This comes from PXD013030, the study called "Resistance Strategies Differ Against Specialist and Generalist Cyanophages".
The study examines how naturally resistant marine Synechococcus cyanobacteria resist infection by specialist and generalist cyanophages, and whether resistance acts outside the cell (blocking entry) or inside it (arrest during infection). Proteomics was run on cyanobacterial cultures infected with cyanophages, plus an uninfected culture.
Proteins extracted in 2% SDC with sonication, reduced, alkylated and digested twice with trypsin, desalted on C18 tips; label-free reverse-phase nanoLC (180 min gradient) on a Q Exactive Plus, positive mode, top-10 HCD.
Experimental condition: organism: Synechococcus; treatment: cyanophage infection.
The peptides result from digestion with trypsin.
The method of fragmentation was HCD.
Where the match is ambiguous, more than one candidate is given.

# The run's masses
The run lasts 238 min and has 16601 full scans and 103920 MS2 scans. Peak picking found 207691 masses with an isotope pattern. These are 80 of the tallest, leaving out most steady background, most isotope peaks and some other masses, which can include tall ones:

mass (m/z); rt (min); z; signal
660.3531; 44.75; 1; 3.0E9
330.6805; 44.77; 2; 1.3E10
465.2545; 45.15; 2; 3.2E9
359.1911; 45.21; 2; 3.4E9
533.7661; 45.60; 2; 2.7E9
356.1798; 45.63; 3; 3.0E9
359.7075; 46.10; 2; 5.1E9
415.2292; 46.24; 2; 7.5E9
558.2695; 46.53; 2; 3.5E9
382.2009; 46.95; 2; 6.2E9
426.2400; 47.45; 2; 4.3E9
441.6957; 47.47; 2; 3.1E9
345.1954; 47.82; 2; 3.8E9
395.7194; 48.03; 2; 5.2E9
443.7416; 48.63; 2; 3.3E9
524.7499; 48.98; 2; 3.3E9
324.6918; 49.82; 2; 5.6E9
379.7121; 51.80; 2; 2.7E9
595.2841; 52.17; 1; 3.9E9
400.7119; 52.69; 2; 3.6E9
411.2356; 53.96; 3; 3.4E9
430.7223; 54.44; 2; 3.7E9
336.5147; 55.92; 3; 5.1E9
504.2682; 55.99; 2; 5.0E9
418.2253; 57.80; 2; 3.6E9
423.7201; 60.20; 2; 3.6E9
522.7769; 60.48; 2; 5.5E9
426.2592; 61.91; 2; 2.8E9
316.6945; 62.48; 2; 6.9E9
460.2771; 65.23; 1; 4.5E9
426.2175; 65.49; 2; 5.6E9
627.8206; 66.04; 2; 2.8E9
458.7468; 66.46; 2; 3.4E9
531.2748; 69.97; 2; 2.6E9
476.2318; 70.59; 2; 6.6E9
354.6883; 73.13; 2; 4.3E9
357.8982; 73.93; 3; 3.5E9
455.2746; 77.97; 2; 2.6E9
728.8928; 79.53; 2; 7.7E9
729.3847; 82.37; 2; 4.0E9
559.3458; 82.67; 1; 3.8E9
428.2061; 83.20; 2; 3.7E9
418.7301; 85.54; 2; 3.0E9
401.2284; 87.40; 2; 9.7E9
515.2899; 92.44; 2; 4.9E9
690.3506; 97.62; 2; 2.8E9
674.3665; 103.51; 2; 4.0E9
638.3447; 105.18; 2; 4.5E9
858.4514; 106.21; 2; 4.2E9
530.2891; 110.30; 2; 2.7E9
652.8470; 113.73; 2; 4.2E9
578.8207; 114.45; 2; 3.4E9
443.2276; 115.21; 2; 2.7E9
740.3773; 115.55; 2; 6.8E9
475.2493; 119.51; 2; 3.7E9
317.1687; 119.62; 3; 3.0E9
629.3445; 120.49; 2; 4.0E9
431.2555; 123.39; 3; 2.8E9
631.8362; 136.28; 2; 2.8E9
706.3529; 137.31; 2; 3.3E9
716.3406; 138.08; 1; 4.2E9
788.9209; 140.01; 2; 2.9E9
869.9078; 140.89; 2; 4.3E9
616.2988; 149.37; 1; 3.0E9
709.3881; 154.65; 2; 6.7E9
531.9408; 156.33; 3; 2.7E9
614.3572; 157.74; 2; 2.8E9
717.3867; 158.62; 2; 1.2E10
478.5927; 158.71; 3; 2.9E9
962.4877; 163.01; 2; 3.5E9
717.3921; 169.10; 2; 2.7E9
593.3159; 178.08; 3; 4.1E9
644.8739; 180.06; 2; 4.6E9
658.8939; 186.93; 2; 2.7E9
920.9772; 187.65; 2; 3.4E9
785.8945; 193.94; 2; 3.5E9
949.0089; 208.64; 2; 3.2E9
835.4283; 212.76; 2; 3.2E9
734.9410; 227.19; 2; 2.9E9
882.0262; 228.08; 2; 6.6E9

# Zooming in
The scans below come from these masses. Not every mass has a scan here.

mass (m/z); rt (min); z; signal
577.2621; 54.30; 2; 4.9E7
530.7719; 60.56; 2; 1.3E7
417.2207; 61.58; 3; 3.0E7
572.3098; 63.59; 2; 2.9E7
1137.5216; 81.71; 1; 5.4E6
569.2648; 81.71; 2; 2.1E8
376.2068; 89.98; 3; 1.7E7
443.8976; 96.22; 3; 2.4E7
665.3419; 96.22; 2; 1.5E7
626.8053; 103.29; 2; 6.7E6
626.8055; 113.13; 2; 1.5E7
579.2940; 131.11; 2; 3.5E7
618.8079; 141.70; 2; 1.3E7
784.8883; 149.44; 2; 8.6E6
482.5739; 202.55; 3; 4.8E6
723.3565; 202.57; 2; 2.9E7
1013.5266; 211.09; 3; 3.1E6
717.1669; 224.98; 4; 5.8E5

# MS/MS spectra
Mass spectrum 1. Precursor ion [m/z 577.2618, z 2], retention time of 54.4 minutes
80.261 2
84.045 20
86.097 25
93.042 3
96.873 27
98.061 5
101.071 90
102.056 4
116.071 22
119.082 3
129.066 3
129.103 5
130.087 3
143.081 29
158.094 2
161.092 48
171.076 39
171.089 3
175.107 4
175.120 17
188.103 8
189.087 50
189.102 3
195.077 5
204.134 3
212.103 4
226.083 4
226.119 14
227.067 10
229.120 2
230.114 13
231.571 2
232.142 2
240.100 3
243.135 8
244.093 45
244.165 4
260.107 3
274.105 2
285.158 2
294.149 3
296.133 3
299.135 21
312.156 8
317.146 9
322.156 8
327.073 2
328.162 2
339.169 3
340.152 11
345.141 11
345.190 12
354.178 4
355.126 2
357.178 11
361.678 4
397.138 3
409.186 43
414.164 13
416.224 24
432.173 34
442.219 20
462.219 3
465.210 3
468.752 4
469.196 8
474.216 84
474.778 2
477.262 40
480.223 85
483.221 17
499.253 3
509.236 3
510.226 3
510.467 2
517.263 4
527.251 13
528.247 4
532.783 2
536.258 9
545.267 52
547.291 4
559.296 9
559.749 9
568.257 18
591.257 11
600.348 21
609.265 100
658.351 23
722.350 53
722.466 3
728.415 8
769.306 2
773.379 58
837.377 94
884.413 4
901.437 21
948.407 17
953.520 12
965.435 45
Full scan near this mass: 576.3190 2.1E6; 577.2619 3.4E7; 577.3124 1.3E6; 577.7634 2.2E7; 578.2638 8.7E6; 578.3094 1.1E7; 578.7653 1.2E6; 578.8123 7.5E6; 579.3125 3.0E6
Peaks accounted for:
84.045	imm. E-18
86.097	imm. L/I
101.071	imm. Q
102.056	imm. E
158.094	y1-17
161.092	a2
171.076	b2-18
175.120	y1
189.087	b2
212.103	internal TQ-18
229.120	internal DL
230.114	internal TQ
243.135	internal LE
244.093	internal QD
296.133	y5-18(2+)
299.135	b3-18
317.146	b3
322.156	y2
345.141	internal TQD
345.190	y3-64
357.178	internal QDL
361.678	y6(2+)
409.186	y3
414.164	b4-18
416.224	y4-64
432.173	b4
474.216	y8-18(2+)
480.223	y4
483.221	y8(2+)
527.251	b5-18
545.267	y5-64
568.257	precursor-18(2+)
591.257	y5-18
609.265	y5
658.351	y6-64
722.350	y6
773.379	y7-64
837.377	y7
901.437	y8-64
948.407	y8-17
965.435	y8
Sequence: STQDLEASM(ox)R [0.99]

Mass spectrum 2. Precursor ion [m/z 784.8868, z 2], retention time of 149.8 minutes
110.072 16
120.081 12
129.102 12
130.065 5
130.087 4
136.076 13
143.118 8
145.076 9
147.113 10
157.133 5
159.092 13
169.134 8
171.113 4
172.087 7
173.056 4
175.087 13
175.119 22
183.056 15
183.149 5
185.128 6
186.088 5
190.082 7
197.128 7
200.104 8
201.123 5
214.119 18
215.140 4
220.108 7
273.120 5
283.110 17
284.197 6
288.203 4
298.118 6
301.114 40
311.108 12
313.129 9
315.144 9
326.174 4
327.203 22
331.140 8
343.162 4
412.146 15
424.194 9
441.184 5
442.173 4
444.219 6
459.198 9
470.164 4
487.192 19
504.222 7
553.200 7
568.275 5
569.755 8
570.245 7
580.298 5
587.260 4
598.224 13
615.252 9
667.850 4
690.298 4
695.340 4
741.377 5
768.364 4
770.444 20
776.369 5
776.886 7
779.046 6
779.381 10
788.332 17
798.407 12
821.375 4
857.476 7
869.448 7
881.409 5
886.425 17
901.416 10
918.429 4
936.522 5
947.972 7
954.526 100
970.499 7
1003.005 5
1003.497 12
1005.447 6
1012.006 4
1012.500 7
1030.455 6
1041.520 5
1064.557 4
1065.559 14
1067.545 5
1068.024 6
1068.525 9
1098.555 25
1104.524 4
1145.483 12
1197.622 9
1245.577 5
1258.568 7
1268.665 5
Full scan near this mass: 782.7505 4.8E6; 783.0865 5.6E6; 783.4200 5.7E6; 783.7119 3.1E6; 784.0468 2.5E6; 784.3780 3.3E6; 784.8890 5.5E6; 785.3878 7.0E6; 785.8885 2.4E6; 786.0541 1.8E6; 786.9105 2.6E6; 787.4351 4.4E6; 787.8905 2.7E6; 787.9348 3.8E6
Peaks accounted for:
129.102	y1-18
130.087	y1-17
147.113	y1
159.092	imm. W
173.056	b2
273.120	a3
301.114	b3
459.198	a4
470.164	b4-17
487.192	b4
587.260	a5
598.224	b5-17
615.252	b5
770.444	y7
776.369	precursor-17(2+)
857.476	y8
936.522	y9-18
954.526	y9
1065.559	y10-17
1268.665	y11
Sequence: N(deam)GQWQPSPGNELLK [0.95]

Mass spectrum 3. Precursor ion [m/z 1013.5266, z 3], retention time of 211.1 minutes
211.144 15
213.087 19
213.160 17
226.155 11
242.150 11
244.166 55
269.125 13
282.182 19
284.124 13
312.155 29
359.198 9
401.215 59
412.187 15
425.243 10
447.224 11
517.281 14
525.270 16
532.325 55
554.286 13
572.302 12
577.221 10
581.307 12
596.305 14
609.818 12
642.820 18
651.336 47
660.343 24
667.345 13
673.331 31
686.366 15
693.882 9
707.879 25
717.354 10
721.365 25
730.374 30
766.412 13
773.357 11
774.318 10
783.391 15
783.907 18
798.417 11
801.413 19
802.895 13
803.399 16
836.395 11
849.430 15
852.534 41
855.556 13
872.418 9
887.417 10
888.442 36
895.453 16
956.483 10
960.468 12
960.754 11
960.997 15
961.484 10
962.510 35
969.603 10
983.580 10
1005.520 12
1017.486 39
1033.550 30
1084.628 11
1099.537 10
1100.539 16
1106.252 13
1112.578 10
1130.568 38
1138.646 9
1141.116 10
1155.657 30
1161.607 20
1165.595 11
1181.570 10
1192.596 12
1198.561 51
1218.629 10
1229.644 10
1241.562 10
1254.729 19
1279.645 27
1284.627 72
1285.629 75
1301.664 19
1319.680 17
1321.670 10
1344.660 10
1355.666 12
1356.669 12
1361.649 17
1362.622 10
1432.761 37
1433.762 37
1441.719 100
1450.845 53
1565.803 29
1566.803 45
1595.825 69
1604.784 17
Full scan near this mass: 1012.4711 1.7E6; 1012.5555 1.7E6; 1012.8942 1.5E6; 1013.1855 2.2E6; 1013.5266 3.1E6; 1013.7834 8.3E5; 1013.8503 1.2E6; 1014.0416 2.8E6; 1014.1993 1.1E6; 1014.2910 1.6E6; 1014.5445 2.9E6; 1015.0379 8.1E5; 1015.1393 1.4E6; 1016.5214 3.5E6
Peaks accounted for:
213.087	internal PD
213.160	internal VI
226.155	y2-18
244.166	y2
312.155	internal PDV
359.198	y3
425.243	internal PDVI
517.281	b9(2+)
554.286	internal PDVIE
572.302	y5
581.307	b10(2+)
609.818	b11(2+)
651.336	b12-18(2+)
660.343	b12(2+)
686.366	b6
707.879	b13-18(2+)
721.365	y14(2+)
730.374	y7
798.417	b14(2+)
801.413	y8
802.895	y15(2+)
803.399	y15(2+) iso1
849.430	b7
888.442	y9
895.453	b16-18(2+)
962.510	b8
1017.486	y10
1033.550	b9
1130.568	y11
1161.607	b10
1218.629	b11
1229.644	y12
1301.664	b12-18
1319.680	b12
1344.660	y13
1355.666	y25(2+)
1432.761	b13
1433.762	b13 iso1
1441.719	y14
1595.825	b14
1604.784	y15
Sequence: RLGPFDYLAQGTLYPDVIESAGTNVDPK via the M+2 peak [0.90]

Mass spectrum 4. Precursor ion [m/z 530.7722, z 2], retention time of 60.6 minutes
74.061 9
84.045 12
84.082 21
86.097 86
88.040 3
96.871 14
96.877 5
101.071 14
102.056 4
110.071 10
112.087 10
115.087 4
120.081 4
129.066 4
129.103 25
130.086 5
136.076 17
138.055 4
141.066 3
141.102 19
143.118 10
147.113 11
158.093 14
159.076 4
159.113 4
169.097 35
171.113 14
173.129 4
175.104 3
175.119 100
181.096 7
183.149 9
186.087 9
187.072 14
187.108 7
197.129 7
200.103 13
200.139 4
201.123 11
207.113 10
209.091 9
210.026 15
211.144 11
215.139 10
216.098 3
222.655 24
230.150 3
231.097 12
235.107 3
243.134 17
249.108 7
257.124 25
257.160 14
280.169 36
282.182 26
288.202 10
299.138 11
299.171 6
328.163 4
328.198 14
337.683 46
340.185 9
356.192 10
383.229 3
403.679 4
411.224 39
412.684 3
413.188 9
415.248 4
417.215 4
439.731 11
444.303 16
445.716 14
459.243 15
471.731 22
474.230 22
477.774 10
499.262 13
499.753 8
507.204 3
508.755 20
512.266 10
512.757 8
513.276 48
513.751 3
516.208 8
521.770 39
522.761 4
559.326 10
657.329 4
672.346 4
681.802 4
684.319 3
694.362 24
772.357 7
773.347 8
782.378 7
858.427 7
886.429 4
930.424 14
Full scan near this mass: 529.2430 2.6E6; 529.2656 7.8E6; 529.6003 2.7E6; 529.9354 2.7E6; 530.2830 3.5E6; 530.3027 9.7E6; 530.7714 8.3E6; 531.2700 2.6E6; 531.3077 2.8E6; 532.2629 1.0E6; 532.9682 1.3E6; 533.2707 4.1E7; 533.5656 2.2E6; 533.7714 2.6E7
Peaks accounted for:
74.061	imm. T
86.097	imm. L/I
88.040	imm. D
112.087	imm. R-17
143.118	a2
158.093	y1-17
171.113	b2
175.119	y1
280.169	y4(2+)
288.202	y2
337.683	y5(2+)
444.303	y3
445.716	y7(2+)
474.230	y8(2+)
521.770	precursor-18(2+)
559.326	y4
657.329	y5-17
772.357	y6-17
773.347	b7
858.427	a8
886.429	b8
930.424	y8-17
Sequence: LGTDDDRLR [0.99]

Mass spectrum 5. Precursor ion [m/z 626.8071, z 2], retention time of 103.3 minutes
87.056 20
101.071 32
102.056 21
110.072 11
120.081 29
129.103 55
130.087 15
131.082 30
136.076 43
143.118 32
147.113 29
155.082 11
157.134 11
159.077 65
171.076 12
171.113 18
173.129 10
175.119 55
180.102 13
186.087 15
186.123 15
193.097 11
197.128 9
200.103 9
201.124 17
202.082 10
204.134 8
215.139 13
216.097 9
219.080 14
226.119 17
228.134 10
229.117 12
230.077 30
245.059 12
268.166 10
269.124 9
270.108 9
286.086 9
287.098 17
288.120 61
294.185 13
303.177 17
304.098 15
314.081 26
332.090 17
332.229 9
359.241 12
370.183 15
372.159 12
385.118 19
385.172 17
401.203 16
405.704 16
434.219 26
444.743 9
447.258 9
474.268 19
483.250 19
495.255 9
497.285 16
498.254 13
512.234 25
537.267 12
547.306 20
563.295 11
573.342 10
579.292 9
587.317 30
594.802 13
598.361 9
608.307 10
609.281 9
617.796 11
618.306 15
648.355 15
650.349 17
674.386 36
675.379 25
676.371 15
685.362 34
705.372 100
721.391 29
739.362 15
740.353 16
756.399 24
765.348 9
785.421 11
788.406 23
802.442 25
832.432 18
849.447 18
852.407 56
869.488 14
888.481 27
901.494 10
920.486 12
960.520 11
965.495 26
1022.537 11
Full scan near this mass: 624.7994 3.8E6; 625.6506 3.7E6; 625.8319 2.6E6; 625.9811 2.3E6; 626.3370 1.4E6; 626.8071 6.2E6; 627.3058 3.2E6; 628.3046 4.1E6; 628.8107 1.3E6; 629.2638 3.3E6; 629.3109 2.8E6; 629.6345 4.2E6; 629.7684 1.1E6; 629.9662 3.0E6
Peaks accounted for:
101.071	imm. Q
102.056	imm. E
131.082	a2
159.077	b2
175.119	y1
270.108	b3-18
288.120	b3
303.177	y2
401.203	b4
434.219	y3
483.250	y8(2+)
547.306	y4
594.802	precursor-64(2+)
617.796	precursor-18(2+)
648.355	y5
705.372	y6
788.406	y7-64
852.407	y7
901.494	y8-64
965.495	y8
Sequence: SAELM(ox)GTLMQR [0.99]

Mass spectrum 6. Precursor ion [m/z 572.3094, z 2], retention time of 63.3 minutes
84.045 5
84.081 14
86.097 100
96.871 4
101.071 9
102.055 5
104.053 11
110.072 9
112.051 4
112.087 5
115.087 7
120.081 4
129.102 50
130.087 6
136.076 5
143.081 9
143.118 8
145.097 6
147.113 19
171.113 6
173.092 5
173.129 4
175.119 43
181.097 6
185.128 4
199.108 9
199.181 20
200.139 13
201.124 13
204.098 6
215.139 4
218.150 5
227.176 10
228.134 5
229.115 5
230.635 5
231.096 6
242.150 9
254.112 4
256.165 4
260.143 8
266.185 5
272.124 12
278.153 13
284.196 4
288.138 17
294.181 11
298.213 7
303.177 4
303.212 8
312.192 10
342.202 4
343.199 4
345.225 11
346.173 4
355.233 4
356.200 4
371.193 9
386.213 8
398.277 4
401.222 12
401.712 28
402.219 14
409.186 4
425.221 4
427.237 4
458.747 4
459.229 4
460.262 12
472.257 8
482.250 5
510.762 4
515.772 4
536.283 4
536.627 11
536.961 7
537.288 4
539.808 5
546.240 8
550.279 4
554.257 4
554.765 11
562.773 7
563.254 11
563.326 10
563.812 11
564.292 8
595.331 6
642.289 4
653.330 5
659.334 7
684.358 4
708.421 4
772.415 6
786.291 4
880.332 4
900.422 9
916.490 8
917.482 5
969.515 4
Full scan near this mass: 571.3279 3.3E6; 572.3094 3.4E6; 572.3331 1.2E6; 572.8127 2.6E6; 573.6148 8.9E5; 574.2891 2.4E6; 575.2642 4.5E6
Peaks accounted for:
84.045	imm. E-18
86.097	imm. L/I
102.055	imm. E
104.053	imm. M
110.072	imm. H
112.087	imm. R-17
115.087	a2
143.081	b2
175.119	y1
254.112	b3-18
272.124	b3
342.202	internal EVI
343.199	a4
371.193	b4
402.219	b8-18(2+)
409.186	y3
427.237	y7-18(2+)
482.250	y4-64
536.283	y9(2+)
546.240	y4
595.331	y5-64
659.334	y5
772.415	y6
Sequence: AAEVILHSM(ox)R via the M+1 peak [0.90]

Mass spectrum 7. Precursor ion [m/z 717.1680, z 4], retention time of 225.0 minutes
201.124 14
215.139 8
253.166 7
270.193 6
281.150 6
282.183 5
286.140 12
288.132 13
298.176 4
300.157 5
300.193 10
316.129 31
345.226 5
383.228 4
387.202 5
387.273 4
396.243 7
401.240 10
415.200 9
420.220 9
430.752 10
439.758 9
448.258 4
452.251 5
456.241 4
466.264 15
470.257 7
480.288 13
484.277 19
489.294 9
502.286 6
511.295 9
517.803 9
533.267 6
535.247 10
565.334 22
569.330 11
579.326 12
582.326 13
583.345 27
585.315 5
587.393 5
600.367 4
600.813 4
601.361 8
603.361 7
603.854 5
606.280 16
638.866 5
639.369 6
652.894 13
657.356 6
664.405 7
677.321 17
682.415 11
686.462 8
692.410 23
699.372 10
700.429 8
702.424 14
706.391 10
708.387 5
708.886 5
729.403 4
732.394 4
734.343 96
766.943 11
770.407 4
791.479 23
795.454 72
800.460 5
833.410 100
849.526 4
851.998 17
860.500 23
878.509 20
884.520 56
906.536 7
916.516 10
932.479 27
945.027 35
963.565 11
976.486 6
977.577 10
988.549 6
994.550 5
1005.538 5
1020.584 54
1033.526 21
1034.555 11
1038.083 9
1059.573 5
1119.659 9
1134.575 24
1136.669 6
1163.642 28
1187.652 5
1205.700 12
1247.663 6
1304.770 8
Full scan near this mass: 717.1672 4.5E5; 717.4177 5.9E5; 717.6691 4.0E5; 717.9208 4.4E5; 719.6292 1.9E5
Peaks accounted for:
253.166	b2-17
270.193	b2
282.183	internal LVS-18
286.140	internal VGE
300.157	internal GEI
300.193	internal LVS
345.226	y3
396.243	b7(2+)
430.752	b8-18(2+)
439.758	b8(2+)
480.288	b9-18(2+)
489.294	b9(2+)
502.286	y9-18(2+)
511.295	y9(2+)
517.803	b10(2+)
579.326	b5
582.326	b11(2+)
603.361	y11(2+)
638.866	b12(2+)
639.369	b12(2+) iso1
652.894	y12(2+)
657.356	y6-17
692.410	b6
702.424	y13(2+)
766.943	y14(2+)
791.479	b7
795.454	y15(2+)
851.998	y16(2+)
860.500	b8-18
878.509	b8
884.520	y8
916.516	y17(2+)
945.027	y18(2+)
977.577	b9
1038.083	y20(2+)
1163.642	b11
1205.700	y11
1304.770	y12
Sequence: LRPPDLVSVGEIGEVVALHPLETVAVR [0.90]

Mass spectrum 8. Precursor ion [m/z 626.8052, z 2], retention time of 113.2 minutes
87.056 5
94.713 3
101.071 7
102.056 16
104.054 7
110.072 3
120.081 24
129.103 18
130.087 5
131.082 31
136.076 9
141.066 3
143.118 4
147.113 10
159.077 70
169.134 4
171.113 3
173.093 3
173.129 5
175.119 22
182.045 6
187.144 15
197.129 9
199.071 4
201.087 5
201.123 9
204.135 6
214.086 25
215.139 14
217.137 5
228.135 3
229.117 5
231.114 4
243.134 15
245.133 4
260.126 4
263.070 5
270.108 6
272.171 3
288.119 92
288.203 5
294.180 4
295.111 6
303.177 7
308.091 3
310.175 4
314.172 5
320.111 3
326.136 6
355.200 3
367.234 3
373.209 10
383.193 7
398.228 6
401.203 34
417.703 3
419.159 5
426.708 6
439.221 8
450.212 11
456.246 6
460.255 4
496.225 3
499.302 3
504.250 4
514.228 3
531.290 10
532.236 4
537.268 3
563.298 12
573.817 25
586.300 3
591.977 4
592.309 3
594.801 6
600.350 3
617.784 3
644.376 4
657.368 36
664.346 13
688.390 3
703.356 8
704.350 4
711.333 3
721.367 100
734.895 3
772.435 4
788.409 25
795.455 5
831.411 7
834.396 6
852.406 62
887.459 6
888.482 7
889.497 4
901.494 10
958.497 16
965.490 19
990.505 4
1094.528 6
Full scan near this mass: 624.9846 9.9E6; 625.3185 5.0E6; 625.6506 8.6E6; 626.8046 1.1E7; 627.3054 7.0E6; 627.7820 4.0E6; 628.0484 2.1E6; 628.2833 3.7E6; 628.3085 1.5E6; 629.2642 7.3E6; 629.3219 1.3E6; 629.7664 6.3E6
Same precursor as scan 5, but 10 min later. A modification may sit on another residue here, which would move the fragments between the two sites. Recurring here: that scan's b2, b3, b4, y1, y2, y7 and y8.
Peaks accounted for:
101.071	imm. Q
102.056	imm. E
104.054	imm. M
131.082	a2
141.066	b2-18
159.077	b2
173.093	internal AE-28
175.119	y1
187.144	internal TL-28
197.129	internal TL-18
201.087	internal AE
215.139	internal TL
217.137	internal LM-28
243.134	internal EL
245.133	internal LM
260.126	a3
270.108	b3-18
288.119	b3
303.177	y2
314.172	internal AEL
373.209	a4
383.193	b4-18
401.203	b4
417.703	y7-18(2+)
426.708	y7(2+)
450.212	y3
499.302	y4-64
514.228	b5-18
563.298	y4
600.350	y5-64
657.368	y6-64
664.346	y5
703.356	y6-18
721.367	y6
788.409	y7-64
834.396	y7-18
852.406	y7
901.494	y8-64
965.490	y8
1094.528	y9
Sequence: SAELMGTLM(ox)QR [0.99]

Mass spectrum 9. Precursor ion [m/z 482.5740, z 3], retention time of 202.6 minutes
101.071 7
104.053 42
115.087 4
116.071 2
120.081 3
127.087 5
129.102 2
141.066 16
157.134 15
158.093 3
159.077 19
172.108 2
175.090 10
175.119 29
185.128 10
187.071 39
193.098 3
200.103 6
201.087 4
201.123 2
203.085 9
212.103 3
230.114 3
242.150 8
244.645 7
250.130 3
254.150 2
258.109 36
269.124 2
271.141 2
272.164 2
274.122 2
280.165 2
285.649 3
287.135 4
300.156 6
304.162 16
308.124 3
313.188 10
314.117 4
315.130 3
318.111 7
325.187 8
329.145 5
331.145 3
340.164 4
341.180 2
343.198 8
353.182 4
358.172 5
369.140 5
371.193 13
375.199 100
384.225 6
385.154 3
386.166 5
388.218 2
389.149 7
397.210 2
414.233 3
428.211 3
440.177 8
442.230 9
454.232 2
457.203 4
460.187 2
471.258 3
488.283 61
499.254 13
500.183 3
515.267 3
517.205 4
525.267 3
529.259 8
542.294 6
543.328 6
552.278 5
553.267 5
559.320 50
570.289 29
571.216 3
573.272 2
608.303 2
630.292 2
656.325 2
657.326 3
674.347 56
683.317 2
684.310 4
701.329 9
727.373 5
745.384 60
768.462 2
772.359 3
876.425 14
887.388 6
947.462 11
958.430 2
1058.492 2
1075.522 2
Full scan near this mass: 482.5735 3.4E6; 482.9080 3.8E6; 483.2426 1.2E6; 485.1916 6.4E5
Peaks accounted for:
101.071	imm. Q
104.053	imm. M
157.134	internal AL-28
158.093	y1-17
159.077	a2
172.108	internal QA-28
175.090	internal AM-28
175.119	y1
185.128	internal AL
187.071	b2
200.103	internal QA
201.087	internal AE
203.085	internal AM
230.114	a3
242.150	internal LQ
244.645	y4(2+)
258.109	b3
274.122	internal AMA
280.165	y5(2+)
287.135	y2-17
300.156	internal DAL
304.162	y2
313.188	internal ALQ
318.111	internal MAD
331.145	internal QAM
343.198	a4
353.182	b4-18
358.172	y3-17
371.193	b4
375.199	y3
384.225	internal ALQA
389.149	internal AMAD
428.211	internal DALQ
471.258	y4-17
488.283	y4
499.254	b5
529.259	y10-18(2+)
542.294	y5-17
552.278	b6-18
553.267	b6-17
559.320	y5
570.289	b6
657.326	y6-17
674.347	y6
683.317	b7-18
701.329	b7
727.373	y7-18
745.384	y7
772.359	b8
876.425	y8
887.388	b9
947.462	y9
958.430	b10
1058.492	y10-17
1075.522	y10
Sequence: ADALQAMADALAER [0.99]

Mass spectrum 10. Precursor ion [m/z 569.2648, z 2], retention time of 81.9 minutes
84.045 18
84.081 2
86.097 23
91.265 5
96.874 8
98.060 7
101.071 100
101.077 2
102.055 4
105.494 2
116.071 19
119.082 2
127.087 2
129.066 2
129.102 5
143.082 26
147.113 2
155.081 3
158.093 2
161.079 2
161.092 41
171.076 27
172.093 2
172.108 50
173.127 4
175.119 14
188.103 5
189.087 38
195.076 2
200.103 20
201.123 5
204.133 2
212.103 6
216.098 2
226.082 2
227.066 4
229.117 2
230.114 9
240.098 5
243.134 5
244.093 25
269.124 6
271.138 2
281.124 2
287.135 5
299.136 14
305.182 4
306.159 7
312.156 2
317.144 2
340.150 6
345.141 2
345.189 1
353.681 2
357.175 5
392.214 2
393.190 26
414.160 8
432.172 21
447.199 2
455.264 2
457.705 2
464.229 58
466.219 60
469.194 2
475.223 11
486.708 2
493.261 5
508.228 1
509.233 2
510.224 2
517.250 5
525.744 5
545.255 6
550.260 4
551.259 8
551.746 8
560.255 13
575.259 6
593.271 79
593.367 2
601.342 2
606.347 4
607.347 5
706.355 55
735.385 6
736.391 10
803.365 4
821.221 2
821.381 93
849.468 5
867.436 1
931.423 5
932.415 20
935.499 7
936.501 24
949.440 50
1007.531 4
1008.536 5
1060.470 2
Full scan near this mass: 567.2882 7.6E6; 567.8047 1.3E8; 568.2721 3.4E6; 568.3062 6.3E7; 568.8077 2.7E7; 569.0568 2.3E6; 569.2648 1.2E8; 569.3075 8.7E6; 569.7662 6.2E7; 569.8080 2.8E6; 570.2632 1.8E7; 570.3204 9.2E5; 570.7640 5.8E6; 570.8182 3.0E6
Against scan 1, the neutral mass is about 15.99 Da lighter. The peaks in common include scan 1's b2, b3, b4 and y1. Shifted by that mass: that scan's y2 to 306.159, y3 to 393.190, y4 to 464.229, y5 to 593.271, y6 to 706.355.
Peaks accounted for:
84.045	imm. E-18
86.097	imm. L/I
101.071	imm. Q
102.055	imm. E
158.093	y1-17
161.092	a2
171.076	b2-18
175.119	y1
189.087	b2
201.123	internal DL-28
212.103	internal TQ-18
216.098	internal QD-28
229.117	internal DL
230.114	internal TQ
243.134	internal LE
244.093	internal QD
299.136	b3-18
306.159	y2
317.144	b3
345.141	internal TQD
353.681	y6(2+)
357.175	internal QDL
393.190	y3
414.160	b4-18
432.172	b4
447.199	y4-17
464.229	y4
466.219	y8-18(2+)
475.223	y8(2+)
525.744	y9(2+)
545.255	b5
560.255	precursor-18(2+)
575.259	y5-18
593.271	y5
706.355	y6
803.365	y7-18
821.381	y7
931.423	y8-18
932.415	y8-17
949.440	y8
Sequence: STQDLEASMR [0.99]

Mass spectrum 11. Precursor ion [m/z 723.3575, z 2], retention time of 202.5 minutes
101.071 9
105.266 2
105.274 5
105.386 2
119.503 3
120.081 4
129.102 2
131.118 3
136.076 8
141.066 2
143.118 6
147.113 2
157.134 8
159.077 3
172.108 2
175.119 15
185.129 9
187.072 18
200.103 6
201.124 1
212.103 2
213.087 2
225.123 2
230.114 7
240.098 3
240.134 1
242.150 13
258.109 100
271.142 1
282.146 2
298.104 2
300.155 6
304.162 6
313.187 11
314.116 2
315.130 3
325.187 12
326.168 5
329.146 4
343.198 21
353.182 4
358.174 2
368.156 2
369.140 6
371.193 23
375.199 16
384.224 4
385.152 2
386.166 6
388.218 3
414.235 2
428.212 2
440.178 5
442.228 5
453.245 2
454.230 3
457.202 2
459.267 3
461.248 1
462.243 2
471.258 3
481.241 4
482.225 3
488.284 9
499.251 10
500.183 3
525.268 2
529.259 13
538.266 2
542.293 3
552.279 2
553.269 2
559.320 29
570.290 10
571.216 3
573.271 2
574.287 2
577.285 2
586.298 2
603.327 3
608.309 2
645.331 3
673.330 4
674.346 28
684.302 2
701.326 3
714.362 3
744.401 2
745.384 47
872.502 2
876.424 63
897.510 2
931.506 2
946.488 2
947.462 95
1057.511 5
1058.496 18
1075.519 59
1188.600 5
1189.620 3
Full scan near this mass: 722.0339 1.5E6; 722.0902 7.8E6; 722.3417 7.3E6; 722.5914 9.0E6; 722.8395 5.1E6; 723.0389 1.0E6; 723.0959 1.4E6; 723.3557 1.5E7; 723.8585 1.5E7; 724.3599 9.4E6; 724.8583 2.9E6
Same neutral mass as scan 9, at another charge and at about the same time. The peaks in common include scan 9's y3, y4, y5, y6, y7, y8, y9 and y10.
Peaks accounted for:
101.071	imm. Q
157.134	internal AL-28
159.077	a2
172.108	internal QA-28
175.119	y1
185.129	internal AL
187.072	b2
200.103	internal QA
230.114	a3
240.098	b3-18
242.150	internal LQ
258.109	b3
300.155	internal DAL
304.162	y2
313.187	internal ALQ
343.198	a4
353.182	b4-18
358.174	y3-17
371.193	b4
375.199	y3
384.224	internal ALQA
428.212	internal DALQ
471.258	y4-17
481.241	b5-18
482.225	b5-17
488.284	y4
499.251	b5
529.259	y10-18(2+)
538.266	y10(2+)
542.293	y5-17
552.279	b6-18
559.320	y5
570.290	b6
586.298	y11-17(2+)
673.330	a7
674.346	y6
684.302	b7-17
701.326	b7
745.384	y7
876.424	y8
947.462	y9
1057.511	y10-18
1058.496	y10-17
1075.519	y10
1188.600	y11
Sequence: ADALQAMADALAER [0.99]

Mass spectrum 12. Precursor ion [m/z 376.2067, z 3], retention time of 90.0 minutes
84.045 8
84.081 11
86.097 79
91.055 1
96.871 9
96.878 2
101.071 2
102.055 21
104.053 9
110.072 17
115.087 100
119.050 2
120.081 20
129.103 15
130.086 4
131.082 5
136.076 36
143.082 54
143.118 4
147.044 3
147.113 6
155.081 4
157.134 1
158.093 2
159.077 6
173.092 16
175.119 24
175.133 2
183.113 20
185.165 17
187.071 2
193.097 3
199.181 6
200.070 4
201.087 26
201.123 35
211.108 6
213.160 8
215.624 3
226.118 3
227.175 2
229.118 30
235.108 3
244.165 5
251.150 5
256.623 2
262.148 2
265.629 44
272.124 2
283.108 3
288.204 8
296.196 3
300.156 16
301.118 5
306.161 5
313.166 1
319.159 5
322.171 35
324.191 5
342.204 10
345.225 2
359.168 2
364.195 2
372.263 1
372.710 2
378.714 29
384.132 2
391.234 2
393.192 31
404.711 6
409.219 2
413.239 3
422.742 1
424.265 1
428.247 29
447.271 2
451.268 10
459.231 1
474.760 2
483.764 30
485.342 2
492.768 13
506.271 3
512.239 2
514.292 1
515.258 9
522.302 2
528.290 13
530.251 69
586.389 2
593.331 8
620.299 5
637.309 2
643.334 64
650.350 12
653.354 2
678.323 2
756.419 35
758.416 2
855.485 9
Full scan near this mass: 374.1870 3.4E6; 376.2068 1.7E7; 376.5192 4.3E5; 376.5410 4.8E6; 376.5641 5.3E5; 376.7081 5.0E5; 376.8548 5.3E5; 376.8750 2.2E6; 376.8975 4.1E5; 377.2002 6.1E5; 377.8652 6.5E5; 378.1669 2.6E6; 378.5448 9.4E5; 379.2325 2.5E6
Peaks accounted for:
84.045	imm. E-18
86.097	imm. L/I
102.055	imm. E
104.053	imm. M
110.072	imm. H
115.087	a2
143.082	b2
158.093	y1-17
173.092	internal AE-28
175.119	y1
185.165	internal VI-28
199.181	internal IL-28
201.087	internal AE
201.123	internal EV-28
211.108	internal EV-18
213.160	internal VI
227.175	internal IL
229.118	internal EV
251.150	internal LH
256.623	y4-18(2+)
265.629	y4(2+)
272.124	b3
300.156	internal AEV
306.161	y2
313.166	y5-18(2+)
322.171	y5(2+)
324.191	internal EVI-18
342.204	internal EVI
378.714	y6(2+)
393.192	y3
413.239	internal AEVI
428.247	y7(2+)
451.268	internal ILHS
483.764	y8-18(2+)
492.768	y8(2+)
512.239	y4-18
528.290	y9(2+)
530.251	y4
643.334	y5
756.419	y6
855.485	y7
Sequence: AAEVILHSMR [0.99]

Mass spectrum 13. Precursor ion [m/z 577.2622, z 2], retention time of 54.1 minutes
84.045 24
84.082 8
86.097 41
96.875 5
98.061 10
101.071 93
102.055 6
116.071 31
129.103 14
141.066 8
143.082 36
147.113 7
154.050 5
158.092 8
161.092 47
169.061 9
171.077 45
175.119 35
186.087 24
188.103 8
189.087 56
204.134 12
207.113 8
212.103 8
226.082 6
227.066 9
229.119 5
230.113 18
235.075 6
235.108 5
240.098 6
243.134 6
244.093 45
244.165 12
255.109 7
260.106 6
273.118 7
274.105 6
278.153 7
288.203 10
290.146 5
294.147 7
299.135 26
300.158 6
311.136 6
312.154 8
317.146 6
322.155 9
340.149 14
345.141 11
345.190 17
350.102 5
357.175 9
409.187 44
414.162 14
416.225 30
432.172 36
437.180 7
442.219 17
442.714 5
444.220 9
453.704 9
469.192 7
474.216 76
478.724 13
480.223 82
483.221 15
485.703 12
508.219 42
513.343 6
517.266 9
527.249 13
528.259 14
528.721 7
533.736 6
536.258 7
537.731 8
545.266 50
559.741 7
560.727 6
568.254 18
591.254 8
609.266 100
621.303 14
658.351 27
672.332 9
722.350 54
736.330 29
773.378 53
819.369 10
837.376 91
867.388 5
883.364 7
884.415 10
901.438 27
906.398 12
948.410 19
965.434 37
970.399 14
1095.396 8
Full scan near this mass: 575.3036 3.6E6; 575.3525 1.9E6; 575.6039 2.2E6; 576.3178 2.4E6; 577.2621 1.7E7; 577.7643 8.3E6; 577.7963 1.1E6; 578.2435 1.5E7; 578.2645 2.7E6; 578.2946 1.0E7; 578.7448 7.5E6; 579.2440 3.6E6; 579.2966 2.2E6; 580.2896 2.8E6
Same precursor as scan 1 and at about the same time. Shared peaks include scan 1's y2, y3, y4, y5, y6, y7, y8 and y8(2+).
Peaks accounted for:
84.045	imm. E-18
86.097	imm. L/I
101.071	imm. Q
102.055	imm. E
158.092	y1-17
161.092	a2
171.077	b2-18
175.119	y1
189.087	b2
212.103	internal TQ-18
229.119	internal DL
230.113	internal TQ
235.075	internal SM(ox)
243.134	internal LE
244.093	internal QD
299.135	b3-18
317.146	b3
322.155	y2
345.141	internal TQD
345.190	y3-64
357.175	internal QDL
409.187	y3
414.162	b4-18
416.225	y4-64
432.172	b4
474.216	y8-18(2+)
480.223	y4
483.221	y8(2+)
527.249	b5-18
545.266	y5-64
568.254	precursor-18(2+)
591.254	y5-18
609.266	y5
658.351	y6-64
722.350	y6
773.378	y7-64
819.369	y7-18
837.376	y7
901.438	y8-64
948.410	y8-17
965.434	y8
Sequence: STQDLEASM(ox)R [0.99]
Probable co-eluting peptide: ANSM(ox)DIAM(ox)DR/2 at m/z 578.24, with b2 186.087, b3 273.118, y2 290.146, y3 437.180, y4 508.219, y5 621.303, y6 736.330, y7 883.364, y8 970.399

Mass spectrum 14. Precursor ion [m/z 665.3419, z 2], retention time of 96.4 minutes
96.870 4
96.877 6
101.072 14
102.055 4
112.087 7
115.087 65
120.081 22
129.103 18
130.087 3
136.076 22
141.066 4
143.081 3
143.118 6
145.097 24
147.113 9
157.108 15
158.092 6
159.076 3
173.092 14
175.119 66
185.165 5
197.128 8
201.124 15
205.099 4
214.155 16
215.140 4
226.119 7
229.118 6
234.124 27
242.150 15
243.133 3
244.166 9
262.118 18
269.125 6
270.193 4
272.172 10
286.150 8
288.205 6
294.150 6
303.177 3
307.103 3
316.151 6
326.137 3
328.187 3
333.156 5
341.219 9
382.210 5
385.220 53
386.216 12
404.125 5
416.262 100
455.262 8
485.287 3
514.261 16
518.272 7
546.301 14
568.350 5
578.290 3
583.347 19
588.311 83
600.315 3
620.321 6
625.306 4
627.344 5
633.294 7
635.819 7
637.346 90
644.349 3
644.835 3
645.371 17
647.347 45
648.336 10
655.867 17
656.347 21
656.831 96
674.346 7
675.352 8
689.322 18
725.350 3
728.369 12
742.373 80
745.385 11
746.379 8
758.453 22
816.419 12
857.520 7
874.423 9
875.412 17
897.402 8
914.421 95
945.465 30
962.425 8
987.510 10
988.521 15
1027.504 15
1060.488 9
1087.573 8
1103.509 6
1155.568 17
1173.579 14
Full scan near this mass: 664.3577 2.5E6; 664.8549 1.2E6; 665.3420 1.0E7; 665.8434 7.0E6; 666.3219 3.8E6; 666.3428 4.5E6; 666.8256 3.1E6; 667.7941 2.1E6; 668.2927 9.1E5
Peaks accounted for:
101.072	imm. Q
102.055	imm. E
112.087	imm. R-17
157.108	y1-18
158.092	y1-17
175.119	y1
201.124	internal LD-28
215.140	internal EI-28
229.118	internal LD
243.133	internal EI
270.193	b2
286.150	y2-17
303.177	y2
385.220	b3
416.262	y3
514.261	b4
578.290	b10(2+)
588.311	y5
627.344	b5
656.831	precursor-17(2+)
725.350	b6-17
742.373	b6
816.419	y7
897.402	b8-17
914.421	b8
945.465	y8
1027.504	b9
1060.488	y9
1155.568	b10
1173.579	y10
Sequence: RLDEIDGDLQR [0.99]
Probable co-eluting peptide: QLVLEASSGGAAPK/2 at m/z 664.36, with y1 147.113, b2 242.150, y2 244.166, b3 341.219, b5 583.347, y8 674.346, y9 745.385, y10 874.423, y11 987.510

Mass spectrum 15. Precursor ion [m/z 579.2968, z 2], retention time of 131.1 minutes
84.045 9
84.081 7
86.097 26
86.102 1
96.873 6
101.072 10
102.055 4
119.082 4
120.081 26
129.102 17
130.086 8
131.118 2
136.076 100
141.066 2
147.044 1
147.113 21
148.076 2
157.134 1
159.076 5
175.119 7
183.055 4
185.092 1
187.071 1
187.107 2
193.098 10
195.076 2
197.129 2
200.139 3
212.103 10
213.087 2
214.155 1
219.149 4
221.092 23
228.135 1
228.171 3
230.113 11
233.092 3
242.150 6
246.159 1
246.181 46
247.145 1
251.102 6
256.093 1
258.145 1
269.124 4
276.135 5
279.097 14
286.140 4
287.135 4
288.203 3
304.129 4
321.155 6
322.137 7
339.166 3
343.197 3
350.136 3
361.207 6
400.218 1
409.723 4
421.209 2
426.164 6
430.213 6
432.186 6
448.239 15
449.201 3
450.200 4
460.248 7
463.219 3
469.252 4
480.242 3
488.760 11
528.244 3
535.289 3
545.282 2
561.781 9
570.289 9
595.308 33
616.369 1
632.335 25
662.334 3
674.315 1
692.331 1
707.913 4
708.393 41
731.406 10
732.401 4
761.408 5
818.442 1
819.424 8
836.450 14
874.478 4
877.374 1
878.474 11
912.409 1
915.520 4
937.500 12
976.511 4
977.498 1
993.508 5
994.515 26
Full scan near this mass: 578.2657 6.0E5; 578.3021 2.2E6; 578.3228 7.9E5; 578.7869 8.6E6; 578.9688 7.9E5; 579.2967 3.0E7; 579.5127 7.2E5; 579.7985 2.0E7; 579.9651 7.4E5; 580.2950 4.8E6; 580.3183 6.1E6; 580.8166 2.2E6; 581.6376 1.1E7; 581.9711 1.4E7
Peaks accounted for:
84.045	imm. Q-17
84.081	imm. K-17
86.097	imm. L/I
101.072	imm. Q
120.081	imm. F
129.102	y1-18
130.086	y1-17
136.076	imm. Y
141.066	internal GT-18
147.113	y1
159.076	internal GT
193.098	a2
212.103	internal TQ-18
214.155	internal QL-28
221.092	b2
228.171	y2-18
230.113	internal TQ
242.150	internal QL
246.181	y2
269.124	internal GTQ-18
287.135	internal GTQ
304.129	b3-18
322.137	b3
343.197	y3-18
350.136	internal FSD
361.207	y3
400.218	internal GTQL
409.723	y7-18(2+)
432.186	b4-18
448.239	y4
449.201	internal FSDV
450.200	b4
460.248	y8-18(2+)
463.219	internal LFSD
469.252	y8(2+)
488.760	y9-18(2+)
570.289	precursor-18(2+)
595.308	y5
708.393	y6
818.442	y7-18
819.424	y7-17
836.450	y7
912.409	b8
937.500	y8
976.511	y9-18
977.498	y9-17
994.515	y9
Sequence: YGTQLFSDVK [0.99]

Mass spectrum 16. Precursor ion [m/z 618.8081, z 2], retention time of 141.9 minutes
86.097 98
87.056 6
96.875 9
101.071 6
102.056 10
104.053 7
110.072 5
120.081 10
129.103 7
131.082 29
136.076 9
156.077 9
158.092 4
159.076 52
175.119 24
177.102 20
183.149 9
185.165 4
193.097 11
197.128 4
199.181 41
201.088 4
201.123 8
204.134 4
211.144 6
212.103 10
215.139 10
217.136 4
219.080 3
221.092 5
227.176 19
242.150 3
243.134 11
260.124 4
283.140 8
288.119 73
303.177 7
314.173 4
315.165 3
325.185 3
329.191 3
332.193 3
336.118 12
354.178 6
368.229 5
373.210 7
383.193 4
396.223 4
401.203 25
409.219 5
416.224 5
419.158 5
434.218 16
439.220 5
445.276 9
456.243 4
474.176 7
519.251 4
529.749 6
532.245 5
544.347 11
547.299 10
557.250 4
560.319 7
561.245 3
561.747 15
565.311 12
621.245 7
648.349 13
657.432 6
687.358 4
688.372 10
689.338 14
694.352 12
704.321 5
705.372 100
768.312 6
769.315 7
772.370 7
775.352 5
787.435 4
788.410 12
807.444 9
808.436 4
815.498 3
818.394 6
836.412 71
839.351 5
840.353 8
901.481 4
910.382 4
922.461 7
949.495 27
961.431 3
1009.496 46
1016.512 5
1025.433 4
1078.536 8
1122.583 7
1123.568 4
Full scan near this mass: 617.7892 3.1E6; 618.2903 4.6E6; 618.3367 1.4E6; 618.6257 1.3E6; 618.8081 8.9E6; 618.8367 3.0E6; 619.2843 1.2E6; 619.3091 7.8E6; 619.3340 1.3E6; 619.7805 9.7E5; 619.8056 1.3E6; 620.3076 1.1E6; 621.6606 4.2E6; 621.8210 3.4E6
Against scan 8, this peptide measures about 15.99 Da lighter. Shared peaks include that scan's b2, b3, b4, y1 and y2. Shifted by that mass: scan 8's y3 to 434.218, y4 to 547.299, y5 to 648.349, y6 to 705.372, y7 to 836.412.
Peaks accounted for:
86.097	imm. L/I
101.071	imm. Q
102.056	imm. E
104.053	imm. M
131.082	a2
158.092	y1-17
159.076	b2
175.119	y1
197.128	internal TL-18
201.088	internal AE
215.139	internal TL
243.134	internal EL
260.124	a3
288.119	b3
303.177	y2
314.173	internal AEL
373.210	a4
383.193	b4-18
401.203	b4
434.218	y3
532.245	b5
547.299	y4
648.349	y5
687.358	y6-18
705.372	y6
818.394	y7-18
836.412	y7
949.495	y8
1078.536	y9
Sequence: SAELMGTLMQR [0.99]

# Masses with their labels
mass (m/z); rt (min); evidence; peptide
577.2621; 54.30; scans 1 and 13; STQDLEASM(ox)R
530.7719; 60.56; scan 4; LGTDDDRLR
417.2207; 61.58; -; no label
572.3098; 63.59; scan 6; AAEVILHSM(ox)R via the M+1 peak
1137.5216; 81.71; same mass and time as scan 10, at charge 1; STQDLEASMR
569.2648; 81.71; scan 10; STQDLEASMR
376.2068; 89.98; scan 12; AAEVILHSMR
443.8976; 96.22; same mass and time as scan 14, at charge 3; RLDEIDGDLQR
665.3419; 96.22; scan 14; RLDEIDGDLQR
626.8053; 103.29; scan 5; SAELM(ox)GTLMQR
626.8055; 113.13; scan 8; SAELMGTLM(ox)QR
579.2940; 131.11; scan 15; YGTQLFSDVK
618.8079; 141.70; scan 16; SAELMGTLMQR
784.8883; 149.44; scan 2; N(deam)GQWQPSPGNELLK
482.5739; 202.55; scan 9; ADALQAMADALAER
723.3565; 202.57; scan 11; ADALQAMADALAER
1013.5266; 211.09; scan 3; RLGPFDYLAQGTLYPDVIESAGTNVDPK via the M+2 peak
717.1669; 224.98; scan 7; LRPPDLVSVGEIGEVVALHPLETVAVR